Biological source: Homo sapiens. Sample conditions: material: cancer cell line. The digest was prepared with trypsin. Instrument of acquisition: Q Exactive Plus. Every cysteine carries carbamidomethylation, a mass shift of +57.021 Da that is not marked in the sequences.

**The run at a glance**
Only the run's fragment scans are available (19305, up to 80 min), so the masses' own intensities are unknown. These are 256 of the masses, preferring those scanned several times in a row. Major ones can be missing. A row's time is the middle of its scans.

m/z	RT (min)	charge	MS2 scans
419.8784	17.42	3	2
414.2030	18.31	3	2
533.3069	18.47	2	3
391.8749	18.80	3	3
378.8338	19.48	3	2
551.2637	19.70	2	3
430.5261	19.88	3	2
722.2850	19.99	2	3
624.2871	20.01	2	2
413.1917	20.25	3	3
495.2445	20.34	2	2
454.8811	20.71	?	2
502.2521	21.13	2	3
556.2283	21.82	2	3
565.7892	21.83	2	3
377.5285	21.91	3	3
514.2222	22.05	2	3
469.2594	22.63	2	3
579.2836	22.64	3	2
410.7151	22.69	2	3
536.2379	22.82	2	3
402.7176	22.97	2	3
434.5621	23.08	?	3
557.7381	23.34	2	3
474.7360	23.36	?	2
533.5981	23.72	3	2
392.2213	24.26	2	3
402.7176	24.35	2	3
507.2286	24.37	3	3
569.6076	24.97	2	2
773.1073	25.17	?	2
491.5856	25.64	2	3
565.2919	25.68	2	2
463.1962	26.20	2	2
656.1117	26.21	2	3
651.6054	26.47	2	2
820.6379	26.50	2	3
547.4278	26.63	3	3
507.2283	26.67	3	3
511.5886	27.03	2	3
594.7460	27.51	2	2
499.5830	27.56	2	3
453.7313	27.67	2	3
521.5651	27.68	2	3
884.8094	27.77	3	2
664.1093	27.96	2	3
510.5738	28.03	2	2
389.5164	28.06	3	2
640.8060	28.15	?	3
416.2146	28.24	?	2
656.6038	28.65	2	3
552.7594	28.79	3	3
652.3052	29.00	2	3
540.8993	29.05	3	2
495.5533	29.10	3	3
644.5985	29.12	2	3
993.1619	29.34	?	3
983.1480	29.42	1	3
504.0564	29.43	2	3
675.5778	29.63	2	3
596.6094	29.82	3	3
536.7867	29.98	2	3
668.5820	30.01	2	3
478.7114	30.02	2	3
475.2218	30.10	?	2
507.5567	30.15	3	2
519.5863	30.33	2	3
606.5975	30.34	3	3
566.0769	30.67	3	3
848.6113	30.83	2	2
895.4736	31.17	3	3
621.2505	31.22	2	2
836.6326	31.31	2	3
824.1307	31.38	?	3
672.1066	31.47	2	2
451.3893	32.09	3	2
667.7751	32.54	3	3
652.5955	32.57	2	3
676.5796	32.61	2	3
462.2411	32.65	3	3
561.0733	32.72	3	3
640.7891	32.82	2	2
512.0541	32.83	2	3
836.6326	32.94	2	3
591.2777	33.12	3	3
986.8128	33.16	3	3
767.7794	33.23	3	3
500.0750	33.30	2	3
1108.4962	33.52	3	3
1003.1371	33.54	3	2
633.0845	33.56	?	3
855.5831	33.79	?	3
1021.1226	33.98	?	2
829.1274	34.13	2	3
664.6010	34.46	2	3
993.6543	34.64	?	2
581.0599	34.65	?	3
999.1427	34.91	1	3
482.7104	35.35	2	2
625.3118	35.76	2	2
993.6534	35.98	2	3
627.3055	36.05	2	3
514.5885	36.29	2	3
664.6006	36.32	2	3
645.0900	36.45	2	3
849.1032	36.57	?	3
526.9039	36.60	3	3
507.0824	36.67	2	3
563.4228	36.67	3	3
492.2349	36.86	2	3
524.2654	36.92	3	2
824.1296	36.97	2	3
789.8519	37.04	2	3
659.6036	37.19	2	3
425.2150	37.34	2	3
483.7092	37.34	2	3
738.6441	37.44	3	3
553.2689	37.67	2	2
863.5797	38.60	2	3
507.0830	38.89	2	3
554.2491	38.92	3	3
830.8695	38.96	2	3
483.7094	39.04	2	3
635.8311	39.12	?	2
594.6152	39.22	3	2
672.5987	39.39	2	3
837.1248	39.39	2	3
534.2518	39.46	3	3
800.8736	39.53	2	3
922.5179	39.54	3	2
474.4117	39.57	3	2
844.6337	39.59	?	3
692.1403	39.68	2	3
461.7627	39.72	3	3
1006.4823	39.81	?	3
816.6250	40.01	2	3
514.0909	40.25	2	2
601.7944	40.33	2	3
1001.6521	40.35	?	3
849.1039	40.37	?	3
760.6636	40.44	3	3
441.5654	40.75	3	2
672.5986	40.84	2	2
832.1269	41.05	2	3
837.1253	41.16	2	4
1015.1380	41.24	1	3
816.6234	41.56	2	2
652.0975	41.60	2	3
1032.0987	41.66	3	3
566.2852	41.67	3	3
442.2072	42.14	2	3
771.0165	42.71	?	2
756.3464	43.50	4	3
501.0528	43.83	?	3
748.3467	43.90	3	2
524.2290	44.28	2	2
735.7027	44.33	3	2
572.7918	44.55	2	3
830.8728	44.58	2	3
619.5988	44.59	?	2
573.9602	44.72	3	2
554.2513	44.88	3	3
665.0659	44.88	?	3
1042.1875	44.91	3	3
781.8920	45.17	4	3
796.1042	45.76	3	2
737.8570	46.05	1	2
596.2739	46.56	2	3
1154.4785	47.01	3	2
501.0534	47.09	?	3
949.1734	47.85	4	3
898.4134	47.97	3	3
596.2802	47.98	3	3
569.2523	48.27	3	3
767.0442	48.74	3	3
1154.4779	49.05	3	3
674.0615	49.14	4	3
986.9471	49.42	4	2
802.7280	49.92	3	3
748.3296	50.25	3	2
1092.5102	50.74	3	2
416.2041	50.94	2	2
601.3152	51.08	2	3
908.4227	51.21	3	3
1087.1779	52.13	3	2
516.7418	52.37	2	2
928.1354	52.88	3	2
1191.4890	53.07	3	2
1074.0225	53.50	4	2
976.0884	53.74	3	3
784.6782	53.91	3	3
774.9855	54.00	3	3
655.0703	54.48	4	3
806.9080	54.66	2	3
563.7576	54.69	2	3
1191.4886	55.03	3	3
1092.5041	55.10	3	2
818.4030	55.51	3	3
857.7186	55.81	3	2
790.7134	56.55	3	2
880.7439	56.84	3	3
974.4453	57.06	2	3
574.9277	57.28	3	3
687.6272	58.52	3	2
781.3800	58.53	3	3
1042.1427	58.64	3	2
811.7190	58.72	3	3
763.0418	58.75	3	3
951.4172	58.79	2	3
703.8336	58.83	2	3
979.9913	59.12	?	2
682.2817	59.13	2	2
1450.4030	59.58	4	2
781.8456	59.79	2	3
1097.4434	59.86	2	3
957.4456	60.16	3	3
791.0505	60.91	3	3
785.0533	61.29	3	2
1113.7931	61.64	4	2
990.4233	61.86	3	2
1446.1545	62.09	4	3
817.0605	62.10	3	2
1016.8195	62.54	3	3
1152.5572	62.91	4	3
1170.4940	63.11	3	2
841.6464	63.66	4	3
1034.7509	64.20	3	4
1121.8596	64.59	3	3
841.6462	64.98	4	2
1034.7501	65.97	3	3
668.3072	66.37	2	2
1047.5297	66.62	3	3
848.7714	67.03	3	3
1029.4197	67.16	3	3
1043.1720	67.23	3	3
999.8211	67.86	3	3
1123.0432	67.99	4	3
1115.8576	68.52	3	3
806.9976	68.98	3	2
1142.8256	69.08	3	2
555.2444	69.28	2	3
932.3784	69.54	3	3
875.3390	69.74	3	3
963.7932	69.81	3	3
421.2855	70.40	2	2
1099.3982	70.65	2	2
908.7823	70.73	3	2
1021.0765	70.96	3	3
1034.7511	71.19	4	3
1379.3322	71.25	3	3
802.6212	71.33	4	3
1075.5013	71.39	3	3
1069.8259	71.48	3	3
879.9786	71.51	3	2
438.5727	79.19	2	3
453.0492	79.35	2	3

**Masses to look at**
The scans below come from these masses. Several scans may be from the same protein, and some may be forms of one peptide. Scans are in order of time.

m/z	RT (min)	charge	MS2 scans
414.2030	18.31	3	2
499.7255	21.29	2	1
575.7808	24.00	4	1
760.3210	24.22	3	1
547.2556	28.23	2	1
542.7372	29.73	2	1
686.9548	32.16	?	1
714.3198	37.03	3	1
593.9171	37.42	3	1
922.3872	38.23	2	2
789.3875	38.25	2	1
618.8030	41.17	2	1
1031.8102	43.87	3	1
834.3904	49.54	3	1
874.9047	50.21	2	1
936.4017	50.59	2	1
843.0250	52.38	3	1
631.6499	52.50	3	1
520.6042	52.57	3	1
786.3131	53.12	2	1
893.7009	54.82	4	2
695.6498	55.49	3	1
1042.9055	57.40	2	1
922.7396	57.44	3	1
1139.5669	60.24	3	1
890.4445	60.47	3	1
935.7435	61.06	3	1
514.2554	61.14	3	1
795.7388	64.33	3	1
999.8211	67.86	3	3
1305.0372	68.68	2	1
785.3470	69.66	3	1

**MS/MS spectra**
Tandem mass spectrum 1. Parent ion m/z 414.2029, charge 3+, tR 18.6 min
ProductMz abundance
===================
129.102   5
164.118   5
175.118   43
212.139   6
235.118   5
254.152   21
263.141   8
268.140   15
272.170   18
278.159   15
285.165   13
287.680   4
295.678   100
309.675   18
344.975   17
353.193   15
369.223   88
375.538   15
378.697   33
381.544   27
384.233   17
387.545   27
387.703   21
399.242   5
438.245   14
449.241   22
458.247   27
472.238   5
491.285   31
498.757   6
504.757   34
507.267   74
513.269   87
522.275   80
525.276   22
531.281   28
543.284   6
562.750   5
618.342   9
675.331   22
Suggested sequence: VQRPHSS(ph)PPR
Certainty: very strong
Labelled peaks:
175.118,y(1)
272.170,y(2)
369.223,y(3)
384.233,b(3)
618.342,b(5)
309.675,b(5) 2+
353.193,b(6) 2+
438.245,y(4)-H3PO4
525.276,y(5)-H3PO4
263.141,y(5)-H3PO4 2+
458.247,y(8)-H3PO4 2+
522.275,y(9)-H3PO4 2+
562.750,y(9)-NH3 2+
387.703,b(7)-H3PO4 2+
381.544,p-H3PO4 3+
235.118,int(PH)
285.165,int(QR)

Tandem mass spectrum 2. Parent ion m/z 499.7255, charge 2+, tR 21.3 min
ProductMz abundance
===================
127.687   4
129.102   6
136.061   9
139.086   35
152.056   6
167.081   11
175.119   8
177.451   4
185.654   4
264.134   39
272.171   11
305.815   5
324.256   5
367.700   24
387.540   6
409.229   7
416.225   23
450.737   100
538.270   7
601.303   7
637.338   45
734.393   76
Suggested sequence: S(ph)PPVEHPR
Certainty: very strong
Labelled peaks:
175.119,y(1)
272.171,y(2)
409.229,y(3)
538.270,y(4)
637.338,y(5)
734.393,y(6)
367.700,y(6) 2+
416.225,y(7) 2+
167.081,b(2)-H3PO4
264.134,b(3)-H3PO4
450.737,p-H3PO4 2+

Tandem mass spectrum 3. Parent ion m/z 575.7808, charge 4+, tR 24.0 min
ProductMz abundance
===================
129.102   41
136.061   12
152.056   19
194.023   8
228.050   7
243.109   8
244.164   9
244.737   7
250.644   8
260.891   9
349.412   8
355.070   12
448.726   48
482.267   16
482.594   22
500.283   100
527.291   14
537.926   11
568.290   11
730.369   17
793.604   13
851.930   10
Suggested sequence: KNQKPSQVNGAPGS(ph)PTEPAGQK
Certainty: weak
Could also be: KNQKPS(ph)QVNGAPGSPTEPAGQK (very weak)
The fragments leave the site open.
Labelled peaks for the first candidate:
500.283,y(5)
250.644,y(5) 2+
730.369,y(7)
129.102,y(1)-H2O
448.726,y(9)-H3PO4 2+
482.267,b(4)-NH3
568.290,b(11)-NH3 2+
851.930,b(17)-H3PO4 2+
243.109,int(NQ)

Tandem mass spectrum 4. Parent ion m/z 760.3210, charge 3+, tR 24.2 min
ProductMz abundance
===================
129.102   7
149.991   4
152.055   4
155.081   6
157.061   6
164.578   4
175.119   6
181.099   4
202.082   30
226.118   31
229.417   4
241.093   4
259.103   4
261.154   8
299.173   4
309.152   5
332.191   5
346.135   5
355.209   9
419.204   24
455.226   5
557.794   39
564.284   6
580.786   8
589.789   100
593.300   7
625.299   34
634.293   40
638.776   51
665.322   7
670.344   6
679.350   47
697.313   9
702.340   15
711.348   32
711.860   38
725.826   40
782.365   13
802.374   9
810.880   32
Suggested sequence: NSGSSQGLGGS(ph)PGSHSHTTMANK
Certainty: strong
Could also be: NSGSSQGLGGSPGSHS(ph)HTTMANK (very weak); NSGSSQGLGGSPGS(ph)HSHTTMANK (very weak)
The fragments leave the site open.
Labelled peaks for the first candidate:
261.154,y(2)
332.191,y(3)
564.284,y(5)
665.322,y(6)
802.374,y(7)
634.293,y(12) 2+
202.082,b(2)
259.103,b(3)
346.135,b(4)
129.102,y(1)-H2O
697.313,y(14)-H3PO4 2+
725.826,y(15)-H3PO4 2+
782.365,y(16)-H3PO4 2+
810.880,y(17)-H3PO4 2+
241.093,b(3)-H2O
299.173,int(QGL)

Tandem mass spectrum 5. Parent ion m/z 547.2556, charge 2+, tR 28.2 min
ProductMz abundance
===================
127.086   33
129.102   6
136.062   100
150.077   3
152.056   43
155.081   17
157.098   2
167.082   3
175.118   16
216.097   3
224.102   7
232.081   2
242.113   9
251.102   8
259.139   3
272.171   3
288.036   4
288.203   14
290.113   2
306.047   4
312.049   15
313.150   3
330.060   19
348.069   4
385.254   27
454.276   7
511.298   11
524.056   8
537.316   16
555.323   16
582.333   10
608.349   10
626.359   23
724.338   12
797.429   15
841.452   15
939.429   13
Suggested sequence: GPSQATS(ph)PIR
Certainty: very strong
Labelled peaks:
175.118,y(1)
288.203,y(2)
385.254,y(3)
724.338,y(6)
939.429,y(8)
155.081,b(2)
242.113,b(3)
454.276,y(4)-H3PO4
555.323,y(5)-H3PO4
626.359,y(6)-H3PO4
841.452,y(8)-H3PO4
224.102,b(3)-H2O
127.086,a(2)
216.097,int(SQ)
313.150,int(PSQ)

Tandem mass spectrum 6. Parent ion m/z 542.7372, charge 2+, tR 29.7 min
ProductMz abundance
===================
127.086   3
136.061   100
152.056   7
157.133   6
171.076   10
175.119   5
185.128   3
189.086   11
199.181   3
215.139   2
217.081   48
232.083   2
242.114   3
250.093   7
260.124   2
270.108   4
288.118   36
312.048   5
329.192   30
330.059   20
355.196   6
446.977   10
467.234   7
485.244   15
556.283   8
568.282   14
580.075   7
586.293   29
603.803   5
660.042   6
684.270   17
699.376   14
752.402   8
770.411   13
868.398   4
Suggested sequence: TDALTSS(ph)PGR
Certainty: moderate
Could also be: TDALTS(ph)SPGR (very weak)
The fragments leave the site open.
Labelled peaks for the first candidate:
175.119,y(1)
329.192,y(3)
684.270,y(6)
868.398,y(8)
217.081,b(2)
288.118,b(3)
485.244,y(5)-H3PO4
586.293,y(6)-H3PO4
699.376,y(7)-H3PO4
770.411,y(8)-H3PO4
270.108,b(3)-H2O
189.086,a(2)
260.124,a(3)
157.133,int(AL-CO)
185.128,int(AL)
215.139,int(LT)

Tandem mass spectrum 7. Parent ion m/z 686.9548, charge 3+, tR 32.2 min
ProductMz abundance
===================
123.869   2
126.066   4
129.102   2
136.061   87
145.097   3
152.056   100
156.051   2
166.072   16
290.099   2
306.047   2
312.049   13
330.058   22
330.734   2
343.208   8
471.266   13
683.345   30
Suggested sequence: ATPGHTGCLS(ph)PGCPDQPAR
Certainty: weak
Could also be: AT(ph)PGHTGCLSPGCPDQPAR (very weak)
The fragments leave the site open.
Labelled peaks for the first candidate:
343.208,y(3)
471.266,y(4)
683.345,y(6)
145.097,a(2)

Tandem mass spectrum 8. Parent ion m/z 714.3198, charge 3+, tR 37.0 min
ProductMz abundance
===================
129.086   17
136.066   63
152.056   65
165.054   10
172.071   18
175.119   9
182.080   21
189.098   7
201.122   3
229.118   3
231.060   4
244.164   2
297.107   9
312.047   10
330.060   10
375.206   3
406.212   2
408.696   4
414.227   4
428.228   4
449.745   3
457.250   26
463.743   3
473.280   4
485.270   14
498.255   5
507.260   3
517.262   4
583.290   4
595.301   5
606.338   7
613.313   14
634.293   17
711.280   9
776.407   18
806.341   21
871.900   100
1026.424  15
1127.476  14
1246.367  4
Suggested sequence: RPPGPTTS(ph)PASTSLSS(ph)PGQR
Certainty: weak
Could also be: RPPGPTTS(ph)PASTSLS(ph)SPGQR (very weak); RPPGPTT(ph)SPASTSLSS(ph)PGQR (very weak)
The fragments leave the site open.
Labelled peaks for the first candidate:
175.119,y(1)
457.250,y(4)
711.280,y(6)
634.293,y(12) 2+
606.338,b(6)
613.313,y(6)-H3PO4
806.341,y(7)-H2O
776.407,b(8)-H3PO4

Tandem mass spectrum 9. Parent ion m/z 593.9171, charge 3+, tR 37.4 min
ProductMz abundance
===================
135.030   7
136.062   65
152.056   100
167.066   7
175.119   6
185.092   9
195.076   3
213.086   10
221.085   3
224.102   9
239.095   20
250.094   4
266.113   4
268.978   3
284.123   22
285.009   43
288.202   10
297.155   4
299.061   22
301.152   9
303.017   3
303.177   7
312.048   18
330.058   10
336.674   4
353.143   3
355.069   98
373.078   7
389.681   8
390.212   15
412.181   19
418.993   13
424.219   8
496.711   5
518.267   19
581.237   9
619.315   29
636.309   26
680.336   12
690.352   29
Suggested sequence: DPAQPMS(ph)PGEATQSGAR
Certainty: very strong
Labelled peaks:
175.119,y(1)
303.177,y(3)
390.212,y(4)
518.267,y(5)
619.315,y(6)
690.352,y(7)
213.086,b(2)
284.123,b(3)
412.181,b(4)
301.152,y(6)-H2O 2+
336.674,y(7)-H2O 2+
195.076,b(2)-H2O
266.113,b(3)-H2O
185.092,a(2)
297.155,int(PAQ)

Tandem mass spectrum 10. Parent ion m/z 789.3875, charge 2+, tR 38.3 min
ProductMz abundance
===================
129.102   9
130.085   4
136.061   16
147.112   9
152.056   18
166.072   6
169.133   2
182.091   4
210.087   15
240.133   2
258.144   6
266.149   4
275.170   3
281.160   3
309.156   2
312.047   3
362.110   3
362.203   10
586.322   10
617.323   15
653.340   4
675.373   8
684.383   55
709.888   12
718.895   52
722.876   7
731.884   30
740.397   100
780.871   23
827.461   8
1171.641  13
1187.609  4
Suggested sequence: no reliable match

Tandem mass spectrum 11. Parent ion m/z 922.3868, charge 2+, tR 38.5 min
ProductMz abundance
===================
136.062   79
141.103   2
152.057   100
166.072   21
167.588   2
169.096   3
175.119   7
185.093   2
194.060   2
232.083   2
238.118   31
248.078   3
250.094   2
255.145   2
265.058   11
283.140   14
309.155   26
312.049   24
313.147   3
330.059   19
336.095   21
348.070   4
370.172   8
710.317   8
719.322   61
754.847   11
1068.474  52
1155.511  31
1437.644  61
Suggested sequence: S(ph)PAAPGQSPTGSVCYER
Certainty: strong
Labelled peaks:
175.119,y(1)
1068.474,y(9)
1155.511,y(10)
1437.644,y(13)
719.322,y(13) 2+
754.847,y(14) 2+
265.058,b(2)
336.095,b(3)
710.317,y(13)-H2O 2+
238.118,b(3)-H3PO4
309.155,b(4)-H3PO4
141.103,int(PA-CO)
169.096,int(PA)
185.093,int(SP)
283.140,int(PGQ)
370.172,int(PGQS)

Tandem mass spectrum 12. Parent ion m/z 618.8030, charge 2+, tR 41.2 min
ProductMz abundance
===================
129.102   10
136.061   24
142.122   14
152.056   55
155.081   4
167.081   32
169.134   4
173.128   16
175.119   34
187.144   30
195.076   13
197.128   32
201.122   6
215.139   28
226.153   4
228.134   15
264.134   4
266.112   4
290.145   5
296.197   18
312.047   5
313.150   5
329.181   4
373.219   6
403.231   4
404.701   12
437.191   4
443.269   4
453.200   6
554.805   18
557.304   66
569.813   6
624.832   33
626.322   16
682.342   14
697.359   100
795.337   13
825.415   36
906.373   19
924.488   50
Suggested sequence: ITVQAS(ph)PGLDR
Certainty: very strong
Labelled peaks:
175.119,y(1)
290.145,y(2)
403.231,y(3)
557.304,y(5)
795.337,y(7)
215.139,b(2)
626.322,y(6)-H3PO4
697.359,y(7)-H3PO4
825.415,y(8)-H3PO4
906.373,y(8)-NH3
453.200,y(8)-H2O 2+
924.488,y(9)-H3PO4
197.128,b(2)-H2O
296.197,b(3)-H2O
187.144,a(2)
569.813,p-H3PO4 2+
155.081,int(PG)
173.128,int(TV-CO)
201.122,int(TV)
228.134,int(VQ)
329.181,int(TVQ)

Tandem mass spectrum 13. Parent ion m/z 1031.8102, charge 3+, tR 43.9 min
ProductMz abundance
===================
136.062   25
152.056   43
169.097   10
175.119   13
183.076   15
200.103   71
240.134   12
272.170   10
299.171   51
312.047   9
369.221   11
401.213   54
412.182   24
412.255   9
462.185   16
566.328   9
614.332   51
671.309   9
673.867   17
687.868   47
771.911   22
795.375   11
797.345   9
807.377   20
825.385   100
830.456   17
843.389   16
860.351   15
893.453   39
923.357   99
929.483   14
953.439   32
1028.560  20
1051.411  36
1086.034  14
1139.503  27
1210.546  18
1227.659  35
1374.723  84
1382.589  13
Suggested sequence: AQVLATIHGHAGAFPAAGDAGEGAPGGGSS(ph)PER
Certainty: moderate
Could also be: AQVLATIHGHAGAFPAAGDAGEGAPGGGS(ph)SPER (very weak)
The fragments leave the site open.
Labelled peaks for the first candidate:
175.119,y(1)
401.213,y(3)
923.357,y(9)
462.185,y(9) 2+
1051.411,y(11)
860.351,y(19) 2+
200.103,b(2)
299.171,b(3)
412.255,b(4)
1028.560,b(10)
1227.659,b(13)
614.332,b(13) 2+
1374.723,b(14)
687.868,b(14) 2+
771.911,b(16) 2+
893.453,b(19) 2+
1086.034,b(24) 2+
671.309,y(7)-H3PO4
825.385,y(9)-H3PO4
953.439,y(11)-H3PO4
1139.503,y(13)-H3PO4
1210.546,y(14)-H3PO4
1382.589,y(16)-H3PO4
183.076,b(2)-NH3
566.328,b(6)-H2O
169.097,int(PA)
240.134,int(PAA)
412.182,int(PAAGD)

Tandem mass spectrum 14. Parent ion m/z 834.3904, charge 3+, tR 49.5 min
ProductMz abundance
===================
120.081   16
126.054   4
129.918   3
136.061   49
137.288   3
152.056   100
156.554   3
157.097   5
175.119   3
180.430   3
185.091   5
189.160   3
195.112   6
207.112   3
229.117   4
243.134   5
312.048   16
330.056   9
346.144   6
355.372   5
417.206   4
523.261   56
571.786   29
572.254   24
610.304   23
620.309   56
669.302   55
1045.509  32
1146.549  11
Suggested sequence: no reliable match

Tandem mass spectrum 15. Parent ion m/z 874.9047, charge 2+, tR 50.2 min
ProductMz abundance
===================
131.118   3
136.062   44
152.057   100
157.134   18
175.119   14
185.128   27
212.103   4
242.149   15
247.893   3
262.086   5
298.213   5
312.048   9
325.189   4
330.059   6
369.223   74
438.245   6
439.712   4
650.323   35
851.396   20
Suggested sequence: ALIQTCLNSPDS(ph)PPR
Certainty: very strong
Labelled peaks:
175.119,y(1)
369.223,y(3)
185.128,b(2)
298.213,b(3)
438.245,y(4)-H3PO4
650.323,y(6)-H3PO4
851.396,y(8)-H3PO4
157.134,a(2)
242.149,int(IQ)
262.086,int(TC)

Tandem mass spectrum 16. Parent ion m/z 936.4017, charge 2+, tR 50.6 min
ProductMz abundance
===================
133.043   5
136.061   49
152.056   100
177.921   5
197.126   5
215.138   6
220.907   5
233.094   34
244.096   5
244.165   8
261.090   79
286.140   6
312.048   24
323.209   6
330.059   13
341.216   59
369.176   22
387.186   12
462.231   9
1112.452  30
Suggested sequence: MEIGDTLSTAEESS(ph)PPK
Certainty: moderate
Could also be: MEIGDTLSTAEES(ph)SPPK (very weak); MEIGDTLS(ph)TAEESSPPK (very weak)
The fragments leave the site open.
Labelled peaks for the first candidate:
244.165,y(2)
341.216,y(3)
1112.452,y(10)
261.090,b(2)
323.209,y(3)-H2O
233.094,a(2)
215.138,int(TL)
286.140,int(IGD)
387.186,int(IGDT)

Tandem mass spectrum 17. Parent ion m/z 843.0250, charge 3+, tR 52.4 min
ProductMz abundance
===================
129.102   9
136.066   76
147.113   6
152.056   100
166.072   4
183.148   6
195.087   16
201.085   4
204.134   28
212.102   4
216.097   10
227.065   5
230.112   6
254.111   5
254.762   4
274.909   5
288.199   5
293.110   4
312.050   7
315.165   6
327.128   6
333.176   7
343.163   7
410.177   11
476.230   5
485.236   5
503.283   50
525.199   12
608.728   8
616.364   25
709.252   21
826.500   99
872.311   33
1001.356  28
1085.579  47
Suggested sequence: HGSGADS(ph)DYENTQSGDPLLGLEGK
Certainty: strong
Labelled peaks:
147.113,y(1)
204.134,y(2)
333.176,y(3)
503.283,y(5)
616.364,y(6)
826.500,y(8)
1085.579,y(11)
195.087,b(2)
410.177,b(5)
525.199,b(6)
129.102,y(1)-H2O
315.165,y(3)-H2O
709.252,b(8)-H3PO4
872.311,b(9)-H3PO4
1001.356,b(10)-H3PO4
608.728,b(12)-H3PO4 2+
212.102,int(TQ-H2O)
216.097,int(NT)
230.112,int(TQ)
293.110,int(YE)

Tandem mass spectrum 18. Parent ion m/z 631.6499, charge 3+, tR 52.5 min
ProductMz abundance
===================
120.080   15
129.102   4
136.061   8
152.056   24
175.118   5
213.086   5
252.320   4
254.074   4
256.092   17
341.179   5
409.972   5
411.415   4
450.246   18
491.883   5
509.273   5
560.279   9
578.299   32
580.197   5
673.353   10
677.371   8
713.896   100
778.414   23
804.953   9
Suggested sequence: ADS(ph)LPRPQGITVQFAGR
Certainty: very strong
Labelled peaks:
175.118,y(1)
450.246,y(4)
578.299,y(5)
677.371,y(6)
778.414,y(7)
713.896,y(13) 2+
804.953,y(15)-H3PO4 2+
256.092,b(3)-H3PO4
509.273,b(10)-H3PO4 2+
673.353,b(13)-H3PO4 2+
120.080,imm F

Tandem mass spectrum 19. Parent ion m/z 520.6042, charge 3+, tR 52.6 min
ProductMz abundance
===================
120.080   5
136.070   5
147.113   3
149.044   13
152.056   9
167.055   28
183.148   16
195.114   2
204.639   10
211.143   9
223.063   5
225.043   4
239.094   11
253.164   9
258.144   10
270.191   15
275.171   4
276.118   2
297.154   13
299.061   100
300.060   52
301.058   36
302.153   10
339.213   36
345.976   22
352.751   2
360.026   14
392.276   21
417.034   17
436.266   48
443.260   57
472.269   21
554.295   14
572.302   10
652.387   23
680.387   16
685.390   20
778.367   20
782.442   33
Suggested sequence: RLS(ph)PPFPLEPAQK
Certainty: very strong
Labelled peaks:
147.113,y(1)
275.171,y(2)
443.260,y(4)
572.302,y(5)
685.390,y(6)
782.442,y(7)
270.191,b(2)
778.367,b(6)
258.144,y(2)-NH3
554.295,y(5)-H2O
253.164,b(2)-NH3
339.213,b(3)-H3PO4
436.266,b(4)-H3PO4
680.387,b(6)-H3PO4
183.148,int(PL-CO)
195.114,int(PP)
211.143,int(PL)
297.154,int(PAQ)
120.080,imm F

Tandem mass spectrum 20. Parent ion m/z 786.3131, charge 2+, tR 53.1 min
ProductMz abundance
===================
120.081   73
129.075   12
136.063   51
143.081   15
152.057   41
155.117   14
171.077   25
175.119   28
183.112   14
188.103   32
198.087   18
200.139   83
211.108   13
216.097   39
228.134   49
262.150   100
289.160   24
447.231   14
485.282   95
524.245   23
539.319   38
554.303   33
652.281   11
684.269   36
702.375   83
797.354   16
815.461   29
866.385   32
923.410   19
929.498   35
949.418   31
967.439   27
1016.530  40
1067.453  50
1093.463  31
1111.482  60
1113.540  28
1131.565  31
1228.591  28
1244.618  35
Suggested sequence: NTFGSTS(ph)LCFDSR
Certainty: moderate
Could also be: NTFGST(ph)SLCFDSR (very weak); NTFGS(ph)TSLCFDSR (very weak)
The fragments leave the site open.
Labelled peaks for the first candidate:
175.119,y(1)
262.150,y(2)
524.245,y(4)
684.269,y(5)
797.354,y(6)
216.097,b(2)
866.385,y(7)-H3PO4
1111.482,y(10)-H3PO4
198.087,b(2)-H2O
188.103,a(2)
120.081,imm F

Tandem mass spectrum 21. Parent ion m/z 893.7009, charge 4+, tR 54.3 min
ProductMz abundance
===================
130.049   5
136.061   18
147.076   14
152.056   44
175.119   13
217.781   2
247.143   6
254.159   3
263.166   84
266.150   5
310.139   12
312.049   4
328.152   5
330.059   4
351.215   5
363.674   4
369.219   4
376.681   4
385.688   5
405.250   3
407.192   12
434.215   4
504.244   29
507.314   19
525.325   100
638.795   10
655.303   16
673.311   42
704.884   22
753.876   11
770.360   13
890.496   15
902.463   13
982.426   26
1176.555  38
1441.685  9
Suggested sequence: KQDAETPPPPDPPAPETLLAPPPLPST(ph)PDPPRR
Certainty: moderate
Could also be: KQDAETPPPPDPPAPETLLAPPPLPS(ph)TPDPPRR (very weak)
The fragments leave the site open.
Labelled peaks for the first candidate:
175.119,y(1)
525.325,y(4)
263.166,y(4) 2+
753.876,y(13) 2+
902.463,y(16) 2+
673.311,b(6)
770.360,b(7)
385.688,b(7) 2+
434.215,b(8) 2+
1176.555,b(11)
1441.685,b(14)
507.314,y(4)-H2O
704.884,y(13)-H3PO4 2+
655.303,b(6)-H2O
328.152,b(6)-H2O 2+
376.681,b(7)-H2O 2+
254.159,int(PR)
266.150,int(PPA)
310.139,int(PPD)
351.215,int(PPR)
405.250,int(PPPL)
407.192,int(PPPD)
504.244,int(PPPPD)

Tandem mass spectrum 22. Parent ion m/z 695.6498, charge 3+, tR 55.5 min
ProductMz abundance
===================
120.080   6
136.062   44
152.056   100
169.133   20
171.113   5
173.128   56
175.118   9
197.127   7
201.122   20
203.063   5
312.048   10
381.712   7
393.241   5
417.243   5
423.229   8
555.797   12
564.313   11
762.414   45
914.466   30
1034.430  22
Suggested sequence: TVDSQGPTPVCT(ph)PTFLER
Certainty: moderate
Could also be: TVDSQGPT(ph)PVCTPTFLER (very weak)
The fragments leave the site open.
Labelled peaks for the first candidate:
175.118,y(1)
417.243,y(3)
564.313,y(4)
762.414,y(6)
381.712,y(6) 2+
201.122,b(2)
423.229,y(7)-H3PO4 2+
173.128,a(2)
120.080,imm F

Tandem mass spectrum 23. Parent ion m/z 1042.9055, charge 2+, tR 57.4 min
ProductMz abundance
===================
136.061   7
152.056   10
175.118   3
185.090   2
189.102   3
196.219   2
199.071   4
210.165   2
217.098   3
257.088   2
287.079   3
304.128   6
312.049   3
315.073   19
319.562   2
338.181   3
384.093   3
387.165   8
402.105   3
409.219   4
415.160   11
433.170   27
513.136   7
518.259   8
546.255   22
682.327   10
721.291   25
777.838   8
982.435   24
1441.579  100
Suggested sequence: S(ph)FSELPSCDGNESWAYR
Certainty: strong
Could also be: SFS(ph)ELPSCDGNESWAYR (very weak)
The fragments leave the site open.
Labelled peaks for the first candidate:
175.118,y(1)
338.181,y(2)
409.219,y(3)
682.327,y(5)
982.435,y(8)
1441.579,y(12)
721.291,y(12) 2+
777.838,y(13) 2+
315.073,b(2)
402.105,b(3)
217.098,b(2)-H3PO4
304.128,b(3)-H3PO4
384.093,b(3)-H2O
433.170,b(4)-H3PO4
513.136,b(4)-H2O
546.255,b(5)-H3PO4
287.079,a(2)
185.090,int(PS)

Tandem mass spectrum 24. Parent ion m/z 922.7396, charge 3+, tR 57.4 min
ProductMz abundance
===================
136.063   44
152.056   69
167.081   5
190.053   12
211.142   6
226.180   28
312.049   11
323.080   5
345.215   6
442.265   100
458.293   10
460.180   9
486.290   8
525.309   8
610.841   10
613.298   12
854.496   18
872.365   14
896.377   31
Suggested sequence: EADQPTTEPGMVLDSVEAGDTT(ph)PPTK
Certainty: weak
Could also be: EADQPTTEPGMVLDSVEAGDT(ph)TPPTK (very weak)
The fragments leave the site open.
Labelled peaks for the first candidate:
345.215,y(3)
442.265,y(4)
896.377,y(8)
872.365,b(8)
525.309,y(5)-H3PO4
613.298,int(PGMVLD)

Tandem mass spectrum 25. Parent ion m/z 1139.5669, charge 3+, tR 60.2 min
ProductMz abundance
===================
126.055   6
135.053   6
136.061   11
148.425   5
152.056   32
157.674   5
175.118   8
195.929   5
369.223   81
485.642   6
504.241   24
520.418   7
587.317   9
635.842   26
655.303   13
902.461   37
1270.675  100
Suggested sequence: KQDAET(ph)PPPPDPPAPETLLAPPPLPSTPDPPR with an M+1 precursor
Certainty: weak
Labelled peaks:
175.118,y(1)
369.223,y(3)
587.317,y(11) 2+
1270.675,y(12)
635.842,y(12) 2+
655.303,b(6)-H3PO4
504.241,int(PPPPD)

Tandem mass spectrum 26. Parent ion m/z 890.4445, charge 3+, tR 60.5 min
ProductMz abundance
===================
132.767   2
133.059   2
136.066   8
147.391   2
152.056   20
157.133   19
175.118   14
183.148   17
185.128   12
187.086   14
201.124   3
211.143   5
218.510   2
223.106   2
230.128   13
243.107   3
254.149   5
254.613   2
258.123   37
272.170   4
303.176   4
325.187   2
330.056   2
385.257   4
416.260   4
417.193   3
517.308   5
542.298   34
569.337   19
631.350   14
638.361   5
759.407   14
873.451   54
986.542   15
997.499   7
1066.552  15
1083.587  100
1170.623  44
Suggested sequence: ALSYAS(ph)LDKEDLLSPINQNTLQR
Certainty: weak
Could also be: ALS(ph)YASLDKEDLLSPINQNTLQR (weak); ALSY(ph)ASLDKEDLLSPINQNTLQR (very weak)
The fragments leave the site open.
Labelled peaks for the first candidate:
175.118,y(1)
303.176,y(2)
416.260,y(3)
517.308,y(4)
631.350,y(5)
759.407,y(6)
873.451,y(7)
986.542,y(8)
1083.587,y(9)
542.298,y(9) 2+
1170.623,y(10)
185.128,b(2)
1066.552,y(9)-NH3
254.149,b(3)-H2O
157.133,a(2)
183.148,int(PI-CO)
201.124,int(LS)
211.143,int(PI)
243.107,int(NQ)
325.187,int(PIN)

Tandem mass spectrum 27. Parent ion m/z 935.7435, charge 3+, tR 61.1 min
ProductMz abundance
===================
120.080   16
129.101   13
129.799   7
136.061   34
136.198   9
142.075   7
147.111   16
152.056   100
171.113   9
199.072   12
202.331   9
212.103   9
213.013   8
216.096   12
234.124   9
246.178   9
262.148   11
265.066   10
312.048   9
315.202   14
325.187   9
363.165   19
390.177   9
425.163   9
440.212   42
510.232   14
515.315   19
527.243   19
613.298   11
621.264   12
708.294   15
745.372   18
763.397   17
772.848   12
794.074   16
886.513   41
Suggested sequence: FTNFQSPNIDPTEENDLDDSLS(ph)VK
Certainty: moderate
Could also be: FTNFQSPNIDPTEENDLDDS(ph)LSVK (very weak)
The fragments leave the site open.
Labelled peaks for the first candidate:
147.111,y(1)
246.178,y(2)
613.298,y(5)
363.165,b(3)
510.232,b(4)
129.101,y(1)-H2O
315.202,y(3)-H3PO4
515.315,y(5)-H3PO4
745.372,y(7)-H3PO4
621.264,b(5)-NH3
708.294,b(6)-NH3
325.187,int(PNI)
390.177,int(NFQ)
440.212,int(PNID)
120.080,imm F

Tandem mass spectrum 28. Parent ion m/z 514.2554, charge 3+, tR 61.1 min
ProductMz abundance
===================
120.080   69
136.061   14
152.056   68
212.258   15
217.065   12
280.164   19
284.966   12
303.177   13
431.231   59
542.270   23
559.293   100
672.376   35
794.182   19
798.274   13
Suggested sequence: VSS(ph)PLASFLQQQR
Certainty: weak
Could also be: VS(ph)SPLASFLQQQR (very weak); VSSPLAS(ph)FLQQQR (very weak)
The fragments leave the site open.
Labelled peaks for the first candidate:
303.177,y(2)
431.231,y(3)
559.293,y(4)
672.376,y(5)
542.270,y(4)-NH3
120.080,imm F

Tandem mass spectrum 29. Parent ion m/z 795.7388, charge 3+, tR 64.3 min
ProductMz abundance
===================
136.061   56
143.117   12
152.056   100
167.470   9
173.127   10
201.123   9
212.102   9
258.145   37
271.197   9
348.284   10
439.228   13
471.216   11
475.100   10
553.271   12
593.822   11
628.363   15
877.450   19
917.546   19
Suggested sequence: not identified

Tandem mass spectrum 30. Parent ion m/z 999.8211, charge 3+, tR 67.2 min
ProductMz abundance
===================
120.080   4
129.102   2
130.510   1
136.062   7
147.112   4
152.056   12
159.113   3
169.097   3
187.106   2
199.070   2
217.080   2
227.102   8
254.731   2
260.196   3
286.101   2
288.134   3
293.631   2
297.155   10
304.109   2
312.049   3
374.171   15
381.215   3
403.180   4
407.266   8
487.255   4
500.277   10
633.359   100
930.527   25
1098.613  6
Suggested sequence: VSESPSPVTTNTPAQFASVS(ph)PTVPEFLK
Certainty: strong
Labelled peaks:
147.112,y(1)
260.196,y(2)
407.266,y(3)
633.359,y(5)
930.527,y(8)
187.106,b(2)
403.180,b(4)
129.102,y(1)-H2O
500.277,y(9)-H3PO4 2+
1098.613,y(10)-H3PO4
169.097,b(2)-H2O
159.113,a(2)
199.070,int(SE-H2O)
217.080,int(SE)
227.102,int(PE)
297.155,int(PAQ)
374.171,int(PEF)
381.215,int(PSPV)
487.255,int(PEFL)
120.080,imm F

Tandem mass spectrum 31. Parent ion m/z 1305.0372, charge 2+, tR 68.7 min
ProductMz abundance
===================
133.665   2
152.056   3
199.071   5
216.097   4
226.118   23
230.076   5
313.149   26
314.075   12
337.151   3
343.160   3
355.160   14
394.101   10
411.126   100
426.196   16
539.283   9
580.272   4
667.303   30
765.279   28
Suggested sequence: DNLTLWTADNAGEEGGEAPQEPQS(ph)
Certainty: weak
Labelled peaks:
314.075,y(2)
411.126,y(3)
765.279,y(6)
230.076,b(2)
343.160,b(3)
216.097,y(2)-H3PO4
313.149,y(3)-H3PO4
394.101,y(3)-NH3
667.303,y(6)-H3PO4
426.196,b(4)-H2O
539.283,b(5)-H2O
226.118,int(PQ)
337.151,int(PQE-H2O)
355.160,int(PQE)
580.272,int(PQEPQ)

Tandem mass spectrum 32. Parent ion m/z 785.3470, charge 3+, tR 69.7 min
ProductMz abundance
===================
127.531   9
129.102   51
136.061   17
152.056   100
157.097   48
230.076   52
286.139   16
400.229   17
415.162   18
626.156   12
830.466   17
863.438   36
Suggested sequence: GVEFPMADLDALS(ph)PIHT(ph)PQR
Certainty: weak
Labelled peaks:
400.229,y(3)
157.097,b(2)
286.139,b(3)
830.466,y(7)-H3PO4
129.102,a(2)
415.162,int(PMAD)

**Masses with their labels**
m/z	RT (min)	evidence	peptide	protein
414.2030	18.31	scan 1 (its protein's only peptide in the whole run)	VQRPHSS(ph)PPR	TCP11L1 (rests on one peptide)
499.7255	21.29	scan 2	S(ph)PPVEHPR	PROSER2
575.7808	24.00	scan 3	KNQKPSQVNGAPGS(ph)PTEPAGQK (only a guess)	MYBBP1A, if the peptide is right
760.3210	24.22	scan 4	NSGSSQGLGGS(ph)PGSHSHTTMANK (site uncertain)	SH3BP1 (or a close relative)
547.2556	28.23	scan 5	GPSQATS(ph)PIR	MICAL3
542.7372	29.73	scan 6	TDALTSS(ph)PGR (site uncertain)	MCM2
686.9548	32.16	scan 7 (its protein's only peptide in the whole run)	ATPGHTGCLS(ph)PGCPDQPAR (only a guess)	PIDD1, if the peptide is right (rests on one peptide)
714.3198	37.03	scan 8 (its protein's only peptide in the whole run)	RPPGPTTS(ph)PASTSLSS(ph)PGQR (uncertain)	PLCB3, if the peptide is right (rests on one peptide)
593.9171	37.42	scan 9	DPAQPMS(ph)PGEATQSGAR	MYBBP1A
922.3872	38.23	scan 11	S(ph)PAAPGQSPTGSVCYER	CSDE1
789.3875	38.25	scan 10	no label	-
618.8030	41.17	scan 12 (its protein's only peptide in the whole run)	ITVQAS(ph)PGLDR	MAP3K11 (rests on one peptide)
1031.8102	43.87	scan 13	AQVLATIHGHAGAFPAAGDAGEGAPGGGSS(ph)PER (site uncertain)	PROSER2
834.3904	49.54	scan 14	no label	-
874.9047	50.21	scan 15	ALIQTCLNSPDS(ph)PPR	SRF
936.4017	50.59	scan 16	MEIGDTLSTAEESS(ph)PPK (site uncertain)	SETD2
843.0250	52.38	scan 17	HGSGADS(ph)DYENTQSGDPLLGLEGK	GIT1
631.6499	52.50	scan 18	ADS(ph)LPRPQGITVQFAGR	PROSER2
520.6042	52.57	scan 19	RLS(ph)PPFPLEPAQK	EXPH5
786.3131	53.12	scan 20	NTFGSTS(ph)LCFDSR (site uncertain)	EXPH5
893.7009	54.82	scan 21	KQDAETPPPPDPPAPETLLAPPPLPST(ph)PDPPRR (site uncertain)	PROSER2
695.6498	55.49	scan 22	TVDSQGPTPVCT(ph)PTFLER (site uncertain)	NIFK
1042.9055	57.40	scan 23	S(ph)FSELPSCDGNESWAYR (site uncertain)	EXPH5
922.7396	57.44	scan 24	EADQPTTEPGMVLDSVEAGDTT(ph)PPTK (uncertain)	PHACTR4, if the peptide is right
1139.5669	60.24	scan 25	KQDAET(ph)PPPPDPPAPETLLAPPPLPSTPDPPR with an M+1 precursor (uncertain)	PROSER2, if the peptide is right
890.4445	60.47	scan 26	ALSYAS(ph)LDKEDLLSPINQNTLQR (site uncertain)	RICTOR
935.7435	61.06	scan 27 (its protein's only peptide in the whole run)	FTNFQSPNIDPTEENDLDDSLS(ph)VK (site uncertain)	AFTPH (rests on one peptide)
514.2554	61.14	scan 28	VSS(ph)PLASFLQQQR (site uncertain)	EXPH5
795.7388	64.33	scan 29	no label	-
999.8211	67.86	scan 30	VSESPSPVTTNTPAQFASVS(ph)PTVPEFLK	MRTFB
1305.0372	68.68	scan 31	DNLTLWTADNAGEEGGEAPQEPQS(ph) (uncertain)	SFN, if the peptide is right
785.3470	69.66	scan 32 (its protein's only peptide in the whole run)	GVEFPMADLDALS(ph)PIHT(ph)PQR (uncertain)	TOM1L2, if the peptide is right (rests on one peptide)

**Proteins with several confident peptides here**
- Scans 2, 13, 18 and 21: 4 peptides of Proline and serine-rich protein 2 (PROSER2, Q86WR7). These scans cover residues 141-173, 179-186, 283-315 and 398-414 of its 435 residues. Scan 25 may belong here too.
- Scans 19, 20, 23 and 28: 4 peptides of Exophilin-5 (EXPH5, Q8NEV8). These scans cover residues 314-326, 1751-1763, 1766-1778 and 1851-1867 of its 1989 residues.